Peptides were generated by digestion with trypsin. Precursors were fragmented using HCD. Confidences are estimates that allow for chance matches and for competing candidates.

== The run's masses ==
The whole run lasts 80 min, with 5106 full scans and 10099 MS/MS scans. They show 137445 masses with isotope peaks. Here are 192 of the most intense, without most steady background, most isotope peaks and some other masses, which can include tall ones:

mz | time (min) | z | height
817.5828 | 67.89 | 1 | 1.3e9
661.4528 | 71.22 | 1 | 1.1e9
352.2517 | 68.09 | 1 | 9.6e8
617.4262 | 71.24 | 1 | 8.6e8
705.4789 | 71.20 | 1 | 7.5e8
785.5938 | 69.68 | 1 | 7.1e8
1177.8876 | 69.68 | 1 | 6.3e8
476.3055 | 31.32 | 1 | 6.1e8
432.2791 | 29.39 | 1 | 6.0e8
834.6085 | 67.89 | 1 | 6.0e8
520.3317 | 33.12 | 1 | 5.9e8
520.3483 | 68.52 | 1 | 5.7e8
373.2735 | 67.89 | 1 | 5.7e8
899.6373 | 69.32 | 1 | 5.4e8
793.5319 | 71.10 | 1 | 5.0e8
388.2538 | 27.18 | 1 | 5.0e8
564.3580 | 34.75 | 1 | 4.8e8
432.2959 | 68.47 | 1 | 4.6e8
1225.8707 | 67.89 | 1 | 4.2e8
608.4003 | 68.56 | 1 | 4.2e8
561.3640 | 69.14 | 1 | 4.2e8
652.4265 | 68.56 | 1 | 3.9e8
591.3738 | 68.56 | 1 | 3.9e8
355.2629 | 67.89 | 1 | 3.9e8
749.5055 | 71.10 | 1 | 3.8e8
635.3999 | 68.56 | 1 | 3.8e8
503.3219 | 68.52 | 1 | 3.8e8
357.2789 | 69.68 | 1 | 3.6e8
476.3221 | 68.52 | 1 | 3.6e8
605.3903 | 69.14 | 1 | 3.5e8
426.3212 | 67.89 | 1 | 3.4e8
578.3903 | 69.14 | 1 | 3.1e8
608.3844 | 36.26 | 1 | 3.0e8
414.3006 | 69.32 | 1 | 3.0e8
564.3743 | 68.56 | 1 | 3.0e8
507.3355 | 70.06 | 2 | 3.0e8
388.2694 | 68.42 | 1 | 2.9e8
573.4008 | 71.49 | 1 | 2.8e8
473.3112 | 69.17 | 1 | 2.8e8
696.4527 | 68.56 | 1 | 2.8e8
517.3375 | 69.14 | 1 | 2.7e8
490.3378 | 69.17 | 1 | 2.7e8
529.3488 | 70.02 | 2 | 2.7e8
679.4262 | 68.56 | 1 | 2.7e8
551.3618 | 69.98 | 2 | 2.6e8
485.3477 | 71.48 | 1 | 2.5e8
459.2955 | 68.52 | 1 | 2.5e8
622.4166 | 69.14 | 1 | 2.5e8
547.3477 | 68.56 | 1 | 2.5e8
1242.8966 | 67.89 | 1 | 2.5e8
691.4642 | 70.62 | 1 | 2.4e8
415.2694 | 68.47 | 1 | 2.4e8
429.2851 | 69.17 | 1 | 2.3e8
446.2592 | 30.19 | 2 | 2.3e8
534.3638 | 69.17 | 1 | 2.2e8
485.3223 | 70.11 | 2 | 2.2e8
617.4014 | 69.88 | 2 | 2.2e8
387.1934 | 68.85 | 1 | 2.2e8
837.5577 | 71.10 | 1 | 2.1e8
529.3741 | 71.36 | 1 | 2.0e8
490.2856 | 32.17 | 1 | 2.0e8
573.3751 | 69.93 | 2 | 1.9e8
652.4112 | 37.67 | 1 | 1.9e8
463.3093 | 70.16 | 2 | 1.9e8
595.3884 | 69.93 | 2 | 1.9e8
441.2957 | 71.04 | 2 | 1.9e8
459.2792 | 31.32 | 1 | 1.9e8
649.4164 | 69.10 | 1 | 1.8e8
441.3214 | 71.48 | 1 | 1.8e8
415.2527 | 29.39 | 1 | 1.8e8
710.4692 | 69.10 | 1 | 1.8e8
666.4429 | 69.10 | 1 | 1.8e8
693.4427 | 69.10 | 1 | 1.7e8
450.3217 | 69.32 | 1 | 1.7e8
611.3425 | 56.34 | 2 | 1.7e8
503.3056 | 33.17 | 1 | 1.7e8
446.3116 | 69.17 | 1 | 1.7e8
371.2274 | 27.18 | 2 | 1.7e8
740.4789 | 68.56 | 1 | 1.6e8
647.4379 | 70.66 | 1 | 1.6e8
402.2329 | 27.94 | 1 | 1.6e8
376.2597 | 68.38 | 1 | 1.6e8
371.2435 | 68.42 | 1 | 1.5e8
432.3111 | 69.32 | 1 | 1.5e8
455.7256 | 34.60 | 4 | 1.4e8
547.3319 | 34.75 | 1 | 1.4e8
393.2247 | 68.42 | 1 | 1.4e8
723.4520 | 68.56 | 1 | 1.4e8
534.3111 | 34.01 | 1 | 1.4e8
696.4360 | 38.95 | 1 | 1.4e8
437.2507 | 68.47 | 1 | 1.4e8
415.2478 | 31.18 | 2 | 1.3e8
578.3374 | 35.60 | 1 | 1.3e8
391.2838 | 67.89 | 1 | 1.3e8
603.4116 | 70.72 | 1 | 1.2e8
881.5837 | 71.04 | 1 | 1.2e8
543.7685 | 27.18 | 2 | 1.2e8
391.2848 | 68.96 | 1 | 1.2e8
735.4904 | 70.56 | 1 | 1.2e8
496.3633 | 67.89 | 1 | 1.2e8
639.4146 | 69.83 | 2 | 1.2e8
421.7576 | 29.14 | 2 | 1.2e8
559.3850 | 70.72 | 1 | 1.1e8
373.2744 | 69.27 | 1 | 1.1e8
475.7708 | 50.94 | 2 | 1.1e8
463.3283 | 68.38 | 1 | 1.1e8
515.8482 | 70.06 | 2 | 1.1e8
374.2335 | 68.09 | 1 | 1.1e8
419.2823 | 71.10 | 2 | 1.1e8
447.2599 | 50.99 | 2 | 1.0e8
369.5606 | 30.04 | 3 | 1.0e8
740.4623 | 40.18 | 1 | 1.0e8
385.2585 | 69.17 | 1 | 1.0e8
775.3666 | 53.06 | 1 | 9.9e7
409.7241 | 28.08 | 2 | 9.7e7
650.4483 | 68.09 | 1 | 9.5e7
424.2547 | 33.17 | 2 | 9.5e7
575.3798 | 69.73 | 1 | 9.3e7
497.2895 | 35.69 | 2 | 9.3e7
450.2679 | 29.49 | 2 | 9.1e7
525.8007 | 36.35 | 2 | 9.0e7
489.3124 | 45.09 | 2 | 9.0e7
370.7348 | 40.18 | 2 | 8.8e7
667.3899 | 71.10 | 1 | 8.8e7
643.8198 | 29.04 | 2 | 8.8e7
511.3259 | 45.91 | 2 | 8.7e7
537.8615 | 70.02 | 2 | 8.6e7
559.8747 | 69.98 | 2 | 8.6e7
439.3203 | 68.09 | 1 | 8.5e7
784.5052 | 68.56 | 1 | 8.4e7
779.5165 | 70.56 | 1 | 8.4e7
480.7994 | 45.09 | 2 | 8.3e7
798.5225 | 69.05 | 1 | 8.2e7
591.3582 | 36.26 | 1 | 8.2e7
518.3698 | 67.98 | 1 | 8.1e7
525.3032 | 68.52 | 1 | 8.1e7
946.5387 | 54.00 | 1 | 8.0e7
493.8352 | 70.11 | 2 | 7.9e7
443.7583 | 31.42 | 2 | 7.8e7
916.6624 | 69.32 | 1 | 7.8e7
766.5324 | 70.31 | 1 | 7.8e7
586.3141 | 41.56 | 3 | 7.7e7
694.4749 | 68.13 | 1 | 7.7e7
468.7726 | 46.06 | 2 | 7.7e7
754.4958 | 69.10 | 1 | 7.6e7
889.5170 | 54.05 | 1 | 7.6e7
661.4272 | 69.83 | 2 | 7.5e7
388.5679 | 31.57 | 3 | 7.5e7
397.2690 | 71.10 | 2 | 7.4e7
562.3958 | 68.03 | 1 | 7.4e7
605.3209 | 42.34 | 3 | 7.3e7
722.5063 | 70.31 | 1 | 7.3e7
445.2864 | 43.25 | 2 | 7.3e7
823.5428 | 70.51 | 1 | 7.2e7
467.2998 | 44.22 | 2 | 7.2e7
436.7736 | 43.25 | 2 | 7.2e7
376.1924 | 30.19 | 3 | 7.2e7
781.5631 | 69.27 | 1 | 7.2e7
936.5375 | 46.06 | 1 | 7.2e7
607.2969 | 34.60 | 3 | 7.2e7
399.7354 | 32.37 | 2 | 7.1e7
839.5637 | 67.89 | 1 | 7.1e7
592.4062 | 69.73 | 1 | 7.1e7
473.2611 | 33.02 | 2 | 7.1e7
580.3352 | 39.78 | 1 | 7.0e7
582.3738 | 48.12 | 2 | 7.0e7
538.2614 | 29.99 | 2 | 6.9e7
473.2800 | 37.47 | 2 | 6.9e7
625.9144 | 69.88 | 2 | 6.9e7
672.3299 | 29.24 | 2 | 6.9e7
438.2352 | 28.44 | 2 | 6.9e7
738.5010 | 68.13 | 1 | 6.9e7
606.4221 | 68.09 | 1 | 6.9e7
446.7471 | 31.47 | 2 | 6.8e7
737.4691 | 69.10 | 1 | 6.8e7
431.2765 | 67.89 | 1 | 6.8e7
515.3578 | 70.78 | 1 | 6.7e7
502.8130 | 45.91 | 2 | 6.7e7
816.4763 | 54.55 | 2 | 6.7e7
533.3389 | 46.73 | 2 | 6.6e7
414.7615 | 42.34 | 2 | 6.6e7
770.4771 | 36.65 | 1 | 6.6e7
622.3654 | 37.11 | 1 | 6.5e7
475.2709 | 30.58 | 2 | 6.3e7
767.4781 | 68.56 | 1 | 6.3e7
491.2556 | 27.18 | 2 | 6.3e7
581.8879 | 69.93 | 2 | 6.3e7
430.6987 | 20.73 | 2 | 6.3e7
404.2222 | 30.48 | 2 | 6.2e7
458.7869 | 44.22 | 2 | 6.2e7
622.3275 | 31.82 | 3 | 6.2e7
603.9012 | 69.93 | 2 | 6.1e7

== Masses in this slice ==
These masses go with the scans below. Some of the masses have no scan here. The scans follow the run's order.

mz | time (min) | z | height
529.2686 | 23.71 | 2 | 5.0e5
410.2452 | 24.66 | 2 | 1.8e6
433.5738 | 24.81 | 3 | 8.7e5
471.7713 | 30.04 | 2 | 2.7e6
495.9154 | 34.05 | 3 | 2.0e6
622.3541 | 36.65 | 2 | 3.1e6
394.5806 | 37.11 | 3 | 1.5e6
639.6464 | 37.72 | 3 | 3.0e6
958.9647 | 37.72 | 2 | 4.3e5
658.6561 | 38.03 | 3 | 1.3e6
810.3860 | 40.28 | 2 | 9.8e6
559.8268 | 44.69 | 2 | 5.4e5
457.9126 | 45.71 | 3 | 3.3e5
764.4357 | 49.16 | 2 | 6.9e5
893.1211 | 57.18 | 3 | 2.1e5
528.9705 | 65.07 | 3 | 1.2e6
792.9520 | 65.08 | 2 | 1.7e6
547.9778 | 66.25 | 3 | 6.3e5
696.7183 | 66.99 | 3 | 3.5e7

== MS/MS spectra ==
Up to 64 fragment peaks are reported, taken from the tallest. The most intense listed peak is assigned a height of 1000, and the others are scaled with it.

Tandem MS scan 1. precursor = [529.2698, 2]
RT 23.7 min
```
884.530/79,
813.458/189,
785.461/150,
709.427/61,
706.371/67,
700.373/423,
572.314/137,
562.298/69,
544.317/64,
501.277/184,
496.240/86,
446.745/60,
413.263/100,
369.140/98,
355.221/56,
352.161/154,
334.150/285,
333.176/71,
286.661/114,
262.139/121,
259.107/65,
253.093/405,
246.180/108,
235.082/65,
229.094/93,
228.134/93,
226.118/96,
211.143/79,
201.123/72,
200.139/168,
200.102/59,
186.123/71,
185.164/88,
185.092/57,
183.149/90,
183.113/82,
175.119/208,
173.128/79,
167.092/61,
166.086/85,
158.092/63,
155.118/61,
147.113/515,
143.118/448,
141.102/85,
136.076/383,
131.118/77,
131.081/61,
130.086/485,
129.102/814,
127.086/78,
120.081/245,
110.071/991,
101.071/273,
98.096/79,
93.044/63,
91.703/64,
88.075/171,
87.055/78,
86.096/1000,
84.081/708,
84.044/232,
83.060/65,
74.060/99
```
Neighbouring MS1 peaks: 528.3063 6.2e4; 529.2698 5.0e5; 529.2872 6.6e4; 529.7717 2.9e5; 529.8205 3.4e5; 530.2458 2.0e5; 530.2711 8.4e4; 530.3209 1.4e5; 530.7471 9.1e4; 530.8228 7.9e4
Candidate: HDVPIYADK
Certainty: firm
Peak identities: immonium K-NH3 = 84.08 | immonium L/I = 86.10 | immonium H = 110.07 | y1-H2O+ = 129.10 | y1-NH3+ = 130.09 | immonium Y = 136.08 | y1+ = 147.11 | b2-H2O+ = 235.08 | b2+ = 253.09 | y2+ = 262.14 | y3+ = 333.18 | b3-H2O+ = 334.15 | b3+ = 352.16 | y4+ = 496.24 | b5+ = 562.30 | y6+ = 706.37

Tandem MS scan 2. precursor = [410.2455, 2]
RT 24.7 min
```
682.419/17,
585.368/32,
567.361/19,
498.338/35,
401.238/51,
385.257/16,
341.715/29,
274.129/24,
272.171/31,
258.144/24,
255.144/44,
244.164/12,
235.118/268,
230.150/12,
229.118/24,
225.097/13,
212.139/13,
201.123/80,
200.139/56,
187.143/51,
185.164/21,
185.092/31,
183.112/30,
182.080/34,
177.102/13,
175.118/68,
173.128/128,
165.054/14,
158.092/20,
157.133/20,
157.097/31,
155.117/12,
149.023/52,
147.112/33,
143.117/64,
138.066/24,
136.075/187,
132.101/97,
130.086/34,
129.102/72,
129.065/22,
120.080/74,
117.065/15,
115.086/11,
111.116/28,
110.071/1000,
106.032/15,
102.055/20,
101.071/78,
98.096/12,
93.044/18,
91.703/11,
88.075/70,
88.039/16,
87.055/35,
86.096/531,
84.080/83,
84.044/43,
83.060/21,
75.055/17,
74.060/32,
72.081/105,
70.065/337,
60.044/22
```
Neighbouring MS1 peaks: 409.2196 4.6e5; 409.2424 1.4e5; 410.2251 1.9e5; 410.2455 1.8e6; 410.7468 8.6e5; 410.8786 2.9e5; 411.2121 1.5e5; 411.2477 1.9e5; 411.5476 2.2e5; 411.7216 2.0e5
Candidate: HPSLLPR
Certainty: fair
Alternatives: HPSILPR (speculative)
Leucine and isoleucine cannot be told apart here.
Peak identities under the best match: immonium S = 60.04 | immonium P = 70.07 | immonium L/I = 86.10 | immonium H = 110.07 | internal PS-CO = 157.10 | y1-NH3+ = 158.09 | internal SL-CO = 173.13 | y1+ = 175.12 | internal SL-H2O = 183.11 | internal PS = 185.09 | internal SL = 201.12 | b2+ = 235.12 | y2-NH3+ = 255.14 | y2+ = 272.17 | y6++ = 341.72 | y3+ = 385.26 | prec-H2O++ = 401.24 | y4+ = 498.34 | y5-H2O+ = 567.36 | y5+ = 585.37 | y6+ = 682.42

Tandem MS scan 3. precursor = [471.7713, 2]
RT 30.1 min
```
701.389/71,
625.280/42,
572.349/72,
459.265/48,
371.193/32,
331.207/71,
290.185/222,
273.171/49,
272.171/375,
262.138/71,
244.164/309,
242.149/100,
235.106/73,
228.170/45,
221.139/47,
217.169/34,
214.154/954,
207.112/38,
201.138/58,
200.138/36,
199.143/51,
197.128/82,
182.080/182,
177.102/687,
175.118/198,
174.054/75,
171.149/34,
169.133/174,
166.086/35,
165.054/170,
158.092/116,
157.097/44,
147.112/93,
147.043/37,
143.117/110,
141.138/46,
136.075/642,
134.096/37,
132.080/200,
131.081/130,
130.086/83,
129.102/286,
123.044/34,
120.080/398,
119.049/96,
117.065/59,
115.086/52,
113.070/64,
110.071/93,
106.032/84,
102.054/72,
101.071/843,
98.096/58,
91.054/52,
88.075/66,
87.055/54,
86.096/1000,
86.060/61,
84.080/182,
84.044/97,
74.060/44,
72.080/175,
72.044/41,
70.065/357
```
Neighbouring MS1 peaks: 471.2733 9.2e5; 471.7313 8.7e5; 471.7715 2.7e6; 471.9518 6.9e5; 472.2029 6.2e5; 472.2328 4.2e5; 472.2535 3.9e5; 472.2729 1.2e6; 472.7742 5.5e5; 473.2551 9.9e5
Candidate: [Carbamidomethyl]-ALELQGVR
Certainty: tentative
Peak identities: immonium V = 72.08 | immonium E-H2O = 84.04 | immonium L/I = 86.10 | a1+ = 101.07 | immonium E = 102.05 | y1-NH3+ = 158.09 | y1+ = 175.12 | a2+ = 214.15 | b2+ = 242.15 | y3+ = 331.21 | b3+ = 371.19 | y4+ = 459.27 | y5+ = 572.35 | y6+ = 701.39

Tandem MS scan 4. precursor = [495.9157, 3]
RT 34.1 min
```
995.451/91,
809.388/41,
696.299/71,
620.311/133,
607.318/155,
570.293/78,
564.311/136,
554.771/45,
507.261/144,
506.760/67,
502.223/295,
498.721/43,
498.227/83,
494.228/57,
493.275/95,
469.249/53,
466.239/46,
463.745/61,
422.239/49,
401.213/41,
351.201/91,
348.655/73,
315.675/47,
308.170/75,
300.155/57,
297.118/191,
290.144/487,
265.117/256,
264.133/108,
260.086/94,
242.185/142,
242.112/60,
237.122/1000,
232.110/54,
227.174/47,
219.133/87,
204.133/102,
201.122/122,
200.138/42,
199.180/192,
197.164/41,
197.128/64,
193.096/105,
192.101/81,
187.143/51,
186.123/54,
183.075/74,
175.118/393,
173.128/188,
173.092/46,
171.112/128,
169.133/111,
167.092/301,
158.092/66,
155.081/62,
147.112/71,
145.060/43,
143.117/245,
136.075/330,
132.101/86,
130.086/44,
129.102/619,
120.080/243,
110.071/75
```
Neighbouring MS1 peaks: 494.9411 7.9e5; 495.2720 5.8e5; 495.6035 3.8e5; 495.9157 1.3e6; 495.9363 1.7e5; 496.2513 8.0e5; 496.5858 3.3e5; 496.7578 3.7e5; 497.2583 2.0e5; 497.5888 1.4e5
Candidate: TYIIGELH[Carbamidomethyl]PDDR
Certainty: fair
Peak identities: immonium H = 110.07 | immonium Y = 136.08 | y1-NH3+ = 158.09 | y1+ = 175.12 | a2+ = 237.12 | b2+ = 265.12 | y2+ = 290.14 | internal IGE = 300.16 | y5++ = 348.66 | y8++ = 498.23 | y4+ = 502.22 | y9++ = 554.77 | y5+ = 696.30 | y6+ = 809.39 | y8+ = 995.45

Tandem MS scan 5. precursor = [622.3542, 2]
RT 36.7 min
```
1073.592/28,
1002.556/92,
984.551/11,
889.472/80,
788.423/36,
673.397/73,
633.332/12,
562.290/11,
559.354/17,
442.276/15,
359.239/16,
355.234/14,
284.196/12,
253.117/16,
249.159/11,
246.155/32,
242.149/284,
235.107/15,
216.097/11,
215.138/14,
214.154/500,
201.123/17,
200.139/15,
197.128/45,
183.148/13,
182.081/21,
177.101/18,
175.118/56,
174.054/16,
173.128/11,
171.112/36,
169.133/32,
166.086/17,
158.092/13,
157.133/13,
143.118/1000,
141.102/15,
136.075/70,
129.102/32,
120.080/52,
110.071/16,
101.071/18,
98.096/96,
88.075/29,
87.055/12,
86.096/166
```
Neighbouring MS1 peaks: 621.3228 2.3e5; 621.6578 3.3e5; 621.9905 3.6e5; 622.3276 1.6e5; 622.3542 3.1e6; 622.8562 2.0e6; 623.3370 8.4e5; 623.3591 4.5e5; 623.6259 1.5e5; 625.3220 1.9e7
Candidate: [Carbamidomethyl]-IALTDNSLIAR
Certainty: good
Peak identities: immonium L/I = 86.10 | immonium N = 87.06 | a1+ = 143.12 | y1-NH3+ = 158.09 | b1+ = 171.11 | internal SL-CO = 173.13 | y1+ = 175.12 | internal LT-H2O = 197.13 | internal SL = 201.12 | a2+ = 214.15 | internal LT = 215.14 | b2+ = 242.15 | y2+ = 246.16 | b3+ = 355.23 | y3+ = 359.24 | y5+ = 559.35 | y6+ = 673.40 | y7+ = 788.42 | y8+ = 889.47 | y9-H2O+ = 984.55 | y9+ = 1002.56 | y10+ = 1073.59

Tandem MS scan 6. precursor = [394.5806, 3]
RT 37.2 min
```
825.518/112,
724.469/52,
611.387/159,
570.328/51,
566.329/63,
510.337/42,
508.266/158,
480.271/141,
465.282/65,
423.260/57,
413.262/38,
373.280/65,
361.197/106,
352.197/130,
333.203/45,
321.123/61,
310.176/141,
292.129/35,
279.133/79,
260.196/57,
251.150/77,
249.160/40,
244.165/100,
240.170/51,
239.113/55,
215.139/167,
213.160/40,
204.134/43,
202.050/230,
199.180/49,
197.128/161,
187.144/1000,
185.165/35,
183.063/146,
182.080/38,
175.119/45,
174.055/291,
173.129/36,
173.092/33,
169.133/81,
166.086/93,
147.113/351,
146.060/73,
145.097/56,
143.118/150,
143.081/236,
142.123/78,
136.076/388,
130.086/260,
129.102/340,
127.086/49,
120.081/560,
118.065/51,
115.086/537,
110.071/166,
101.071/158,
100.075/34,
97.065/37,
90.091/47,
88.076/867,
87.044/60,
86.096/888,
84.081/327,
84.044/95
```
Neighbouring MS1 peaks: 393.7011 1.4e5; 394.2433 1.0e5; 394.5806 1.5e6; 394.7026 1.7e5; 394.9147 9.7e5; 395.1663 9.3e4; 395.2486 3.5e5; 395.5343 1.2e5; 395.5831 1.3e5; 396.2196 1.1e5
Candidate: AATITITHLLK
Certainty: firm
Peak identities: immonium K-NH3 = 84.08 | immonium L/I = 86.10 | immonium H = 110.07 | a2+ = 115.09 | y1-H2O+ = 129.10 | y1-NH3+ = 130.09 | b2+ = 143.08 | y1+ = 147.11 | y3++ = 187.14 | y2+ = 260.20 | internal ITH = 352.20 | y3+ = 373.28 | y7++ = 413.26 | internal ITHL = 465.28 | y4+ = 510.34 | y5+ = 611.39 | y6+ = 724.47 | y7+ = 825.52

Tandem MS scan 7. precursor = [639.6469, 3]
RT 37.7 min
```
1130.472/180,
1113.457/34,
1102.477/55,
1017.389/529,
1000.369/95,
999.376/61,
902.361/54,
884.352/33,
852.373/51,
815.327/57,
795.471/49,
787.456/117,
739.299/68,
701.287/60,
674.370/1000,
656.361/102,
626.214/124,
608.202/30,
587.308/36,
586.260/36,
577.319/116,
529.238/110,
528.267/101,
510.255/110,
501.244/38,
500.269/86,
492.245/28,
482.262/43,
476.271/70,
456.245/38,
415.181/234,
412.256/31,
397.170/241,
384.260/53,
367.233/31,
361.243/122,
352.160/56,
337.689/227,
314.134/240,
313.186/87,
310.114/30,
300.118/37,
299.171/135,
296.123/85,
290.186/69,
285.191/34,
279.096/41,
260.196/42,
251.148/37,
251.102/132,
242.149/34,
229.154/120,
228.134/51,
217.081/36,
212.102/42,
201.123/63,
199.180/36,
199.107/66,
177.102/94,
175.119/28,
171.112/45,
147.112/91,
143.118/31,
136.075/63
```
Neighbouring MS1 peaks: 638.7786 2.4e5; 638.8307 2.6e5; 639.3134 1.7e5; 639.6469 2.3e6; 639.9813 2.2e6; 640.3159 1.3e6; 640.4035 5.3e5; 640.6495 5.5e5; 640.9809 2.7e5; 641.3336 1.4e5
Candidate: DYLHGDNSDIIPTDTIK
Certainty: firm
Peak identities: immonium Y = 136.08 | y1+ = 147.11 | internal PT-CO = 171.11 | internal PT = 199.11 | internal TD = 217.08 | a2+ = 251.10 | internal LH = 251.15 | y2+ = 260.20 | b2+ = 279.10 | internal PTD-H2O = 296.12 | internal HGD = 310.11 | internal PTD = 314.13 | y6++ = 337.69 | y3+ = 361.24 | internal PTDT = 415.18 | y4+ = 476.27 | a4+ = 501.24 | internal PTDTI = 528.27 | b4+ = 529.24 | y5+ = 577.32 | b5+ = 586.26 | y6-H2O+ = 656.36 | y6+ = 674.37 | b6+ = 701.29 | y7+ = 787.46 | b7+ = 815.33 | b8-H2O+ = 884.35 | b8+ = 902.36 | b9-H2O+ = 999.38 | b9-NH3+ = 1000.37 | b9+ = 1017.39 | a10+ = 1102.48 | b10+ = 1130.47

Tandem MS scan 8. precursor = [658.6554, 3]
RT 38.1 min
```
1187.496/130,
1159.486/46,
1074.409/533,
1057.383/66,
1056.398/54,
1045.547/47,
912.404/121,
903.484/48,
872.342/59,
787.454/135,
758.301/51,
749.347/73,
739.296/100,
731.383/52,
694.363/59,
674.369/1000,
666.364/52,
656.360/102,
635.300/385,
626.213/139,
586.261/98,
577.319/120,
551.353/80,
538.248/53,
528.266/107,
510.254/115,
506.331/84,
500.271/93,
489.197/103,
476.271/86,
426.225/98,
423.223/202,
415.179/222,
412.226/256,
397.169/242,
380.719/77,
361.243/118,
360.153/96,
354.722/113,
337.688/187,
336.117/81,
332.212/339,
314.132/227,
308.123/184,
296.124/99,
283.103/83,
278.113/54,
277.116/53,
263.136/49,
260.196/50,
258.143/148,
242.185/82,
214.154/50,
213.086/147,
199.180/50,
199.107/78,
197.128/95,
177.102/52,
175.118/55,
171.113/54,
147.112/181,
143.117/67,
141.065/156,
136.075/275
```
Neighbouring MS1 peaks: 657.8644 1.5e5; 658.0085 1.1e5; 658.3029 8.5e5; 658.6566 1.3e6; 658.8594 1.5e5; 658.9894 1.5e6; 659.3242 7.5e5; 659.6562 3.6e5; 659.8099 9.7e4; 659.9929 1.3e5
Against scan 7, this peptide measures about 57.03 Da heavier. Recurring here: scan 7's y1+, y2+, y3+, y4+, y5+, y6+, y6++ and y7+. Moved by the same mass: scan 7's b2+ to 336.12, b4+ to 586.26, b6+ to 758.30, b7+ to 872.34, b9+ to 1074.41.
Candidate: [Carbamidomethyl]-DYLHGDNSDIIPTDTIK
Certainty: fair
Peak identities: immonium Y = 136.08 | y1+ = 147.11 | internal PT-CO = 171.11 | internal PT = 199.11 | y2-H2O+ = 242.19 | y2+ = 260.20 | internal PTD-H2O = 296.12 | a2+ = 308.12 | internal PTD = 314.13 | b2+ = 336.12 | y6++ = 337.69 | y3+ = 361.24 | internal PTDT = 415.18 | y4+ = 476.27 | internal PTDTI = 528.27 | y5+ = 577.32 | b4+ = 586.26 | y6-H2O+ = 656.36 | y6+ = 674.37 | b6+ = 758.30 | y7+ = 787.45 | b7+ = 872.34 | b9-H2O+ = 1056.40 | b9-NH3+ = 1057.38 | b9+ = 1074.41 | b10+ = 1187.50

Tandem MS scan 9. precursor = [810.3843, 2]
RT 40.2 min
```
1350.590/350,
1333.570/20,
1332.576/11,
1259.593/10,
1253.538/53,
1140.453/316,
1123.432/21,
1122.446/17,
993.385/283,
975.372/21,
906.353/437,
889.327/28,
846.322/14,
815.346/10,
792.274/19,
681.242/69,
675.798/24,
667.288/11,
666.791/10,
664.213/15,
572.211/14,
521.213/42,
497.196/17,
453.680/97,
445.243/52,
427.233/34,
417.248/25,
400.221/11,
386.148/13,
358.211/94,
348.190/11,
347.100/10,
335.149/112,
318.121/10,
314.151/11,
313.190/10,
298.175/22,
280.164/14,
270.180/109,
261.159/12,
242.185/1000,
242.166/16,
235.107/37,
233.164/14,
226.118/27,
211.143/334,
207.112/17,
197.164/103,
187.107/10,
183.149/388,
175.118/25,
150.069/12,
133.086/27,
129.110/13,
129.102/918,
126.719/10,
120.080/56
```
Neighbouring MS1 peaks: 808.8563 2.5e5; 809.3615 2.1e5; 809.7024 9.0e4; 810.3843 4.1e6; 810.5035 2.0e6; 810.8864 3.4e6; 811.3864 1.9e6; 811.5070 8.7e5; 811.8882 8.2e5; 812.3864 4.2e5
Candidate: [Carbamidomethyl]-VIPLFSPQC[Carbamidomethyl]GEC[Carbamidomethyl]R
Certainty: fair
Peak identities: immonium F = 120.08 | a1+ = 129.10 | y1+ = 175.12 | internal IP-CO = 183.15 | internal FS-CO = 207.11 | internal IP = 211.14 | internal PQ = 226.12 | internal LF-CO = 233.16 | internal FS = 235.11 | a2+ = 242.19 | internal LF = 261.16 | b2+ = 270.18 | y2-NH3+ = 318.12 | y2+ = 335.15 | internal C[Carbamidomethyl]GE = 347.10 | internal LFS = 348.19 | internal PLF = 358.21 | internal PQC[Carbamidomethyl] = 386.15 | internal PLFS = 445.24 | y7++ = 453.68 | y8++ = 497.20 | y4+ = 521.21 | internal PQC[Carbamidomethyl]GE = 572.21 | y5-NH3+ = 664.21 | y11-H2O++ = 666.79 | y11-NH3++ = 667.29 | y11++ = 675.80 | y5+ = 681.24 | y6-NH3+ = 792.27 | y7-NH3+ = 889.33 | y7+ = 906.35 | y8-H2O+ = 975.37 | y8+ = 993.39 | y9-H2O+ = 1122.45 | y9-NH3+ = 1123.43 | y9+ = 1140.45 | y10+ = 1253.54 | y11-H2O+ = 1332.58 | y11-NH3+ = 1333.57 | y11+ = 1350.59

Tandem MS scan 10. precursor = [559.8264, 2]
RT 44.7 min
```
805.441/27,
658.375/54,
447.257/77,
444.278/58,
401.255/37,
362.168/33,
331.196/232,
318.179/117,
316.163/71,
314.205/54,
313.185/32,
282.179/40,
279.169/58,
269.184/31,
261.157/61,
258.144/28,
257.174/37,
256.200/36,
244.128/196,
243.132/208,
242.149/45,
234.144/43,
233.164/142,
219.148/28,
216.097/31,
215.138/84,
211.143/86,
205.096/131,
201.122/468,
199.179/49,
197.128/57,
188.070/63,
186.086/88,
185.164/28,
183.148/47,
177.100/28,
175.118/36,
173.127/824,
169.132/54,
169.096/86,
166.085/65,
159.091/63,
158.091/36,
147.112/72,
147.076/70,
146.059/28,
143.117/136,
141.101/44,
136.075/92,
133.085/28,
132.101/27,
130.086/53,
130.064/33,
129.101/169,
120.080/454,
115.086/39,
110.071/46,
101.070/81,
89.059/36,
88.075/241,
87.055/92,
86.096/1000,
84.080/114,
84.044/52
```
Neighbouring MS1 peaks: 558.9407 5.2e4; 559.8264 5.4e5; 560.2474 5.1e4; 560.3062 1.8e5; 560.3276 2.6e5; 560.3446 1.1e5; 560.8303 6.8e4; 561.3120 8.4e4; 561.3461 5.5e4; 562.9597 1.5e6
Candidate: SLLFVDIPSK
Certainty: firm
Peak identities: immonium K-NH3 = 84.08 | immonium L/I = 86.10 | immonium F = 120.08 | y1-H2O+ = 129.10 | y1-NH3+ = 130.09 | y1+ = 147.11 | a2+ = 173.13 | internal IP-CO = 183.15 | b2+ = 201.12 | internal IP = 211.14 | internal LF-CO = 233.16 | y2+ = 234.14 | internal LF = 261.16 | y3-H2O+ = 313.19 | b3+ = 314.21 | y3+ = 331.20 | internal FVD = 362.17 | y4+ = 444.28 | y6+ = 658.38 | y7+ = 805.44

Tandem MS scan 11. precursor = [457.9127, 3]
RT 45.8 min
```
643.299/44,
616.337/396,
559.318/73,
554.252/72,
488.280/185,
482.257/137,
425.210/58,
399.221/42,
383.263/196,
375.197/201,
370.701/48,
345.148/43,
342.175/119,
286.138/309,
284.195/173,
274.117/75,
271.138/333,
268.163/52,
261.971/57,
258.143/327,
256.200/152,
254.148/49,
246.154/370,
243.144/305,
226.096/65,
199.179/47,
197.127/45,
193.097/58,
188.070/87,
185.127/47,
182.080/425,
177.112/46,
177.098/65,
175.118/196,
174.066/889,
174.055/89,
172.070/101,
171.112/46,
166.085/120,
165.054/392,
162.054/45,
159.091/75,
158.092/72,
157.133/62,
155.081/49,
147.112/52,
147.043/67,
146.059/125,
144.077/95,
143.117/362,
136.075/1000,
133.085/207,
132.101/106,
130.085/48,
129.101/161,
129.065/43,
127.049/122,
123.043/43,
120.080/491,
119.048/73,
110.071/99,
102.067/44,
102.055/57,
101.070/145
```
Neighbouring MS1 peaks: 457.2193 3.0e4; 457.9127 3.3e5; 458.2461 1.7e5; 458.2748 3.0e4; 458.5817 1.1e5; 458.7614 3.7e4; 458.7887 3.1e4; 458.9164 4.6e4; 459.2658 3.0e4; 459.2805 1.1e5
Candidate: [Carbamidomethyl]-NVATEALGALEAR
Certainty: good
Peak identities: immonium E = 102.06 | a1+ = 144.08 | y1-NH3+ = 158.09 | b1+ = 172.07 | y1+ = 175.12 | a2+ = 243.14 | y2+ = 246.15 | b2+ = 271.14 | b3+ = 342.18 | y3+ = 375.20 | b4-H2O+ = 425.21 | y4+ = 488.28 | b5-H2O+ = 554.25 | y5+ = 559.32 | y6+ = 616.34 | b6+ = 643.30

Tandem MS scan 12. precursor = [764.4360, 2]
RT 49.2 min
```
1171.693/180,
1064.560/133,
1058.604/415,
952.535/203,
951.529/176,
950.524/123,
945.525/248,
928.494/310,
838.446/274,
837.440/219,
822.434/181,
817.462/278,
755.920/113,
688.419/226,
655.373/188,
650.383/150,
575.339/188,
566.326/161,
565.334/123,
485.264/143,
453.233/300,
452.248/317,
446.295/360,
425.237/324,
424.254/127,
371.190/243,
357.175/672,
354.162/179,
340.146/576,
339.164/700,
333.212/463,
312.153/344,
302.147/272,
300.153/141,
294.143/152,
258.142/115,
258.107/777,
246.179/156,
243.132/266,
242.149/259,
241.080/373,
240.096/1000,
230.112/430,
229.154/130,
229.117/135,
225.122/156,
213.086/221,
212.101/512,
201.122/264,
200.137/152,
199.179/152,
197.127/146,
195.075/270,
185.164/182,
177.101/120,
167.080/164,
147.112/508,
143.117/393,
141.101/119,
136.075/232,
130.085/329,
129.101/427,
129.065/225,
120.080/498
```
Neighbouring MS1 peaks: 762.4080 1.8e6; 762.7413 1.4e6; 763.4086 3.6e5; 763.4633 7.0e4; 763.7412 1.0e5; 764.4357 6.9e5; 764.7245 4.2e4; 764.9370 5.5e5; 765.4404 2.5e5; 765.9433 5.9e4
Candidate: QEVILQELELSVK
Certainty: firm
Peak identities: y1-H2O+ = 129.10 | y1-NH3+ = 130.09 | y1+ = 147.11 | internal LS = 201.12 | internal EL-H2O = 225.12 | internal EV = 229.12 | y2-NH3+ = 229.15 | a2+ = 230.11 | b2-H2O+ = 240.10 | b2-NH3+ = 241.08 | internal LQ = 242.15 | internal EL = 243.13 | y2+ = 246.18 | b2+ = 258.11 | y3+ = 333.21 | b3-H2O+ = 339.16 | b3-NH3+ = 340.15 | b3+ = 357.18 | internal LQE = 371.19 | y4+ = 446.30 | b4-H2O+ = 452.25 | b4-NH3+ = 453.23 | b5-H2O+ = 565.33 | y5+ = 575.34 | y6+ = 688.42 | prec-NH3++ = 755.92 | y7+ = 817.46 | b7-H2O+ = 822.43 | y8-NH3+ = 928.49 | y8+ = 945.53 | y9+ = 1058.60 | b9-H2O+ = 1064.56 | y10+ = 1171.69

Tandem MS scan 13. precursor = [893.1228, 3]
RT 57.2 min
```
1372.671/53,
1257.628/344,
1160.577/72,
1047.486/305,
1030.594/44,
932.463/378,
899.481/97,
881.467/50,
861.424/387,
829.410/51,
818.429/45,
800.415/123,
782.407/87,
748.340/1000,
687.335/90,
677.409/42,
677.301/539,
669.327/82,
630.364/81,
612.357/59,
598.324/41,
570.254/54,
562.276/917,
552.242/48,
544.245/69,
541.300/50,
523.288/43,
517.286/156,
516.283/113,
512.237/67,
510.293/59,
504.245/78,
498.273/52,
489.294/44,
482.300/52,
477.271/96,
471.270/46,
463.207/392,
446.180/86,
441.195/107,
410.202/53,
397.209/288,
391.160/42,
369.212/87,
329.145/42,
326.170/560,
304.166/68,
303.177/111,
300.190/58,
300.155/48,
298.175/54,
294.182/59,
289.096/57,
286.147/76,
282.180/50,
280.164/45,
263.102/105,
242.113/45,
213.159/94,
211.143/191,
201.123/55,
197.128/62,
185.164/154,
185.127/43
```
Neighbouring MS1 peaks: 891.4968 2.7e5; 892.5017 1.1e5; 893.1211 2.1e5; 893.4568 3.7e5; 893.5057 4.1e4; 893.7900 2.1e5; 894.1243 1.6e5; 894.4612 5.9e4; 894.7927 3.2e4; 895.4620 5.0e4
Candidate: LVSATSGTTVLGAFDPLDAIADVC[Carbamidomethyl]QR
Certainty: firm
Peak identities: internal AI = 185.13 | a2+ = 185.16 | internal TV = 201.12 | internal PL = 211.14 | b2+ = 213.16 | internal FD = 263.10 | b3-H2O+ = 282.18 | y2-NH3+ = 286.15 | internal C[Carbamidomethyl]Q = 289.10 | internal LDA = 300.16 | b3+ = 300.19 | y2+ = 303.18 | internal DPL = 326.17 | internal GAFD = 391.16 | internal PLDA = 397.21 | internal DPLD = 441.20 | y3-NH3+ = 446.18 | y3+ = 463.21 | internal PLDAI = 510.29 | b6-H2O+ = 541.30 | y4+ = 562.28 | b7-H2O+ = 598.32 | y5+ = 677.30 | y6+ = 748.34 | b9-H2O+ = 800.42 | b9+ = 818.43 | y7+ = 861.42 | b10-H2O+ = 899.48 | y8+ = 932.46 | y9+ = 1047.49 | y10+ = 1160.58 | y11+ = 1257.63 | y12+ = 1372.67

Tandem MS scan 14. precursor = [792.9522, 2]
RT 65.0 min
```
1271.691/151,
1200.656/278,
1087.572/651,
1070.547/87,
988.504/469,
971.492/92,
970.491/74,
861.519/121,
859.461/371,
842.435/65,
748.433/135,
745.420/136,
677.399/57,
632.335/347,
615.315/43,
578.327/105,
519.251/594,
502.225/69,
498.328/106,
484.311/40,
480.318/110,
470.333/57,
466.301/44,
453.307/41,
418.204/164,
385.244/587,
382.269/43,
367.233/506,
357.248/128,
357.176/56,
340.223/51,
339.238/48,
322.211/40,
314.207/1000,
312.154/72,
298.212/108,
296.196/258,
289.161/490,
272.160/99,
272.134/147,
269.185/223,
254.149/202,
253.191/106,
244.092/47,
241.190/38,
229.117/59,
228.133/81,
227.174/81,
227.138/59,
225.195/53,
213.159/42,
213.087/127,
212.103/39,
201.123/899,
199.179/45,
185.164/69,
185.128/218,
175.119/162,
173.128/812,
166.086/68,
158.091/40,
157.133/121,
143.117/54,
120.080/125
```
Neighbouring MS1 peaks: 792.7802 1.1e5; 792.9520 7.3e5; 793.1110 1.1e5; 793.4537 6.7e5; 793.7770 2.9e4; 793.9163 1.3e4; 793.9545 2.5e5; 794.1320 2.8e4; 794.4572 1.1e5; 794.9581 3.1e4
Candidate: SLLAIVENLLTENR
Certainty: firm
Peak identities: internal LA-CO = 157.13 | y1-NH3+ = 158.09 | a2+ = 173.13 | y1+ = 175.12 | internal LA = 185.13 | internal IV-CO = 185.16 | internal LL-CO = 199.18 | b2+ = 201.12 | internal IV = 213.16 | internal LL = 227.17 | internal NL = 228.13 | internal VE = 229.12 | internal EN = 244.09 | y2-NH3+ = 272.13 | y2+ = 289.16 | b3-H2O+ = 296.20 | internal LLA = 298.21 | b3+ = 314.21 | internal ENL = 357.18 | a4+ = 357.25 | b4-H2O+ = 367.23 | b4+ = 385.24 | y3+ = 418.20 | a5+ = 470.33 | b5-H2O+ = 480.32 | b5+ = 498.33 | y4-NH3+ = 502.23 | y4+ = 519.25 | y5+ = 632.34 | y6+ = 745.42 | y7-NH3+ = 842.44 | y7+ = 859.46 | y8-H2O+ = 970.49 | y8+ = 988.50 | y9-NH3+ = 1070.55 | y9+ = 1087.57 | y10+ = 1200.66 | y11+ = 1271.69

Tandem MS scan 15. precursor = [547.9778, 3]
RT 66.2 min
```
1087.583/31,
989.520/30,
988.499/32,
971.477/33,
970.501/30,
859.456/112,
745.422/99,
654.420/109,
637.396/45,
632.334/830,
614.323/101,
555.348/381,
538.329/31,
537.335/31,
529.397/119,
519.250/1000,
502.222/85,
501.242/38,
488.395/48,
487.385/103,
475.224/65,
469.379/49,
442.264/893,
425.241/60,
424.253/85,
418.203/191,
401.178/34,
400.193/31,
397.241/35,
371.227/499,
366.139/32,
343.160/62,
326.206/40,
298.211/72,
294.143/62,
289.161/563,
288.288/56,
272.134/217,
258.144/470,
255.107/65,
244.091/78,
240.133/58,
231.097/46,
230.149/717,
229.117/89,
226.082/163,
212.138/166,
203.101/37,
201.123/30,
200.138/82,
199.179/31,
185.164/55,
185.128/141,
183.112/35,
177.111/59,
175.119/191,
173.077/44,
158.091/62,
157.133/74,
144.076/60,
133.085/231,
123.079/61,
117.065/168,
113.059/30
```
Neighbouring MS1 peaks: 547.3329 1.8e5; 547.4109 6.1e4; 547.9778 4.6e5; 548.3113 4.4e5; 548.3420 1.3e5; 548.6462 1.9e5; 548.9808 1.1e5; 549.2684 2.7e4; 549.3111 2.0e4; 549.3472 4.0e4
Relative to scan 14, this peptide measures about 57.02 Da heavier. Recurring here: scan 14's y1+, y2+, y3+, y4+, y5+, y6+, y7+ and y8+. Moved by the same mass: that scan's b2+ to 258.14, b3+ to 371.23, b4+ to 442.26, b5+ to 555.35.
Candidate: [Carbamidomethyl]-SLLAIVENLLTENR
Certainty: fair
Peak identities: a1+ = 117.07 | internal LA-CO = 157.13 | y1-NH3+ = 158.09 | y1+ = 175.12 | internal LA = 185.13 | internal VE-CO = 201.12 | internal TE-CO = 203.10 | internal EN-H2O = 226.08 | internal VE = 229.12 | a2+ = 230.15 | internal TE = 231.10 | b2-H2O+ = 240.13 | internal EN = 244.09 | b2+ = 258.14 | y2-NH3+ = 272.13 | y2+ = 289.16 | internal LLA = 298.21 | internal VEN = 343.16 | b3+ = 371.23 | y3-H2O+ = 400.19 | y3-NH3+ = 401.18 | y3+ = 418.20 | b4-H2O+ = 424.25 | b4+ = 442.26 | y4-H2O+ = 501.24 | y4-NH3+ = 502.22 | y4+ = 519.25 | b5-H2O+ = 537.34 | b5+ = 555.35 | y5-H2O+ = 614.32 | y5+ = 632.33 | b6+ = 654.42 | y6+ = 745.42 | y7+ = 859.46 | y8-H2O+ = 970.50 | y8-NH3+ = 971.48 | y8+ = 988.50

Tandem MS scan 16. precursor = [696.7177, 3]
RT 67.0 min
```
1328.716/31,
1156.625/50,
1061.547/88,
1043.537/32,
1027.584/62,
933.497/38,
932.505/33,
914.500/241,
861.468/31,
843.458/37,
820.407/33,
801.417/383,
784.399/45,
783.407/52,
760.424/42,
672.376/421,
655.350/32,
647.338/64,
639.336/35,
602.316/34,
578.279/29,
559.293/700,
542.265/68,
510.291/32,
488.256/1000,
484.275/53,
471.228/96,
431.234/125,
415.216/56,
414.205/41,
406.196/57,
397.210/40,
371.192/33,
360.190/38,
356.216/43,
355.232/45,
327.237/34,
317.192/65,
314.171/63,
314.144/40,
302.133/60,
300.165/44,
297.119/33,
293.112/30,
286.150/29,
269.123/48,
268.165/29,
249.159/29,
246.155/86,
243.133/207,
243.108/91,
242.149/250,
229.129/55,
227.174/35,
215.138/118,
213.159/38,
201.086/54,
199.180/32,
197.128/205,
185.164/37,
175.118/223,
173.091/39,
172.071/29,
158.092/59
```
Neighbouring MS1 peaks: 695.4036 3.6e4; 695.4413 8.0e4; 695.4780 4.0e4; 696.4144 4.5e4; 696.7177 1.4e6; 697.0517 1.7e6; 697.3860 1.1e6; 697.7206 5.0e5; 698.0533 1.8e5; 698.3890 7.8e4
Candidate: AAVLEYLTAEILELAGNAAR
Certainty: firm
Peak identities: y1-NH3+ = 158.09 | internal GN = 172.07 | internal TA = 173.09 | y1+ = 175.12 | internal VL-CO = 185.16 | internal LT-H2O = 197.13 | internal IL-CO = 199.18 | internal AE = 201.09 | internal VL = 213.16 | internal LT = 215.14 | internal IL = 227.17 | y2-NH3+ = 229.13 | b3+ = 242.15 | internal AGN = 243.11 | internal LE = 243.13 | y2+ = 246.16 | internal EY = 293.11 | y3-NH3+ = 300.17 | internal TAE = 302.13 | internal AGNA = 314.14 | internal AEI = 314.17 | y3+ = 317.19 | a4+ = 327.24 | b4+ = 355.23 | internal EIL = 356.22 | internal ELAG = 371.19 | internal LEY = 406.20 | y4-NH3+ = 414.21 | internal LTAE = 415.22 | y4+ = 431.23 | y5-NH3+ = 471.23 | b5+ = 484.28 | y5+ = 488.26 | y6-NH3+ = 542.27 | y6+ = 559.29 | b6+ = 647.34 | y7-NH3+ = 655.35 | y7+ = 672.38 | b7+ = 760.42 | y8-H2O+ = 783.41 | y8-NH3+ = 784.40 | y8+ = 801.42 | b8-H2O+ = 843.46 | b8+ = 861.47 | y9+ = 914.50 | b9+ = 932.51 | y10+ = 1027.58 | b10-H2O+ = 1043.54 | b10+ = 1061.55 | y11+ = 1156.63 | y13+ = 1328.72

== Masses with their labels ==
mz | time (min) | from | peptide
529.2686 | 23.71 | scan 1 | HDVPIYADK
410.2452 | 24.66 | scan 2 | HPSLLPR (I or L uncertain)
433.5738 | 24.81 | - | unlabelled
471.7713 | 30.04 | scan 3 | [Carbamidomethyl]-ALELQGVR (uncertain)
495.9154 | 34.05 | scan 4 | TYIIGELH[Carbamidomethyl]PDDR (uncertain)
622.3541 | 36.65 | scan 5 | [Carbamidomethyl]-IALTDNSLIAR
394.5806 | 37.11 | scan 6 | AATITITHLLK
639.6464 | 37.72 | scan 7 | DYLHGDNSDIIPTDTIK
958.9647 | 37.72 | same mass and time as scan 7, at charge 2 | DYLHGDNSDIIPTDTIK
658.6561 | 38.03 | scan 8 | [Carbamidomethyl]-DYLHGDNSDIIPTDTIK (uncertain)
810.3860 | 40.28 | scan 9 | [Carbamidomethyl]-VIPLFSPQC[Carbamidomethyl]GEC[Carbamidomethyl]R (uncertain)
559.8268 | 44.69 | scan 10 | SLLFVDIPSK
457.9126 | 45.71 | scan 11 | [Carbamidomethyl]-NVATEALGALEAR
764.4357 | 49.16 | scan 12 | QEVILQELELSVK
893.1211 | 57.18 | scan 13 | LVSATSGTTVLGAFDPLDAIADVC[Carbamidomethyl]QR
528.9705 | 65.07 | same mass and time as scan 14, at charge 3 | SLLAIVENLLTENR
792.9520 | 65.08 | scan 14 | SLLAIVENLLTENR
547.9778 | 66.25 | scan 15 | [Carbamidomethyl]-SLLAIVENLLTENR (uncertain)
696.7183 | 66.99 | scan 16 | AAVLEYLTAEILELAGNAAR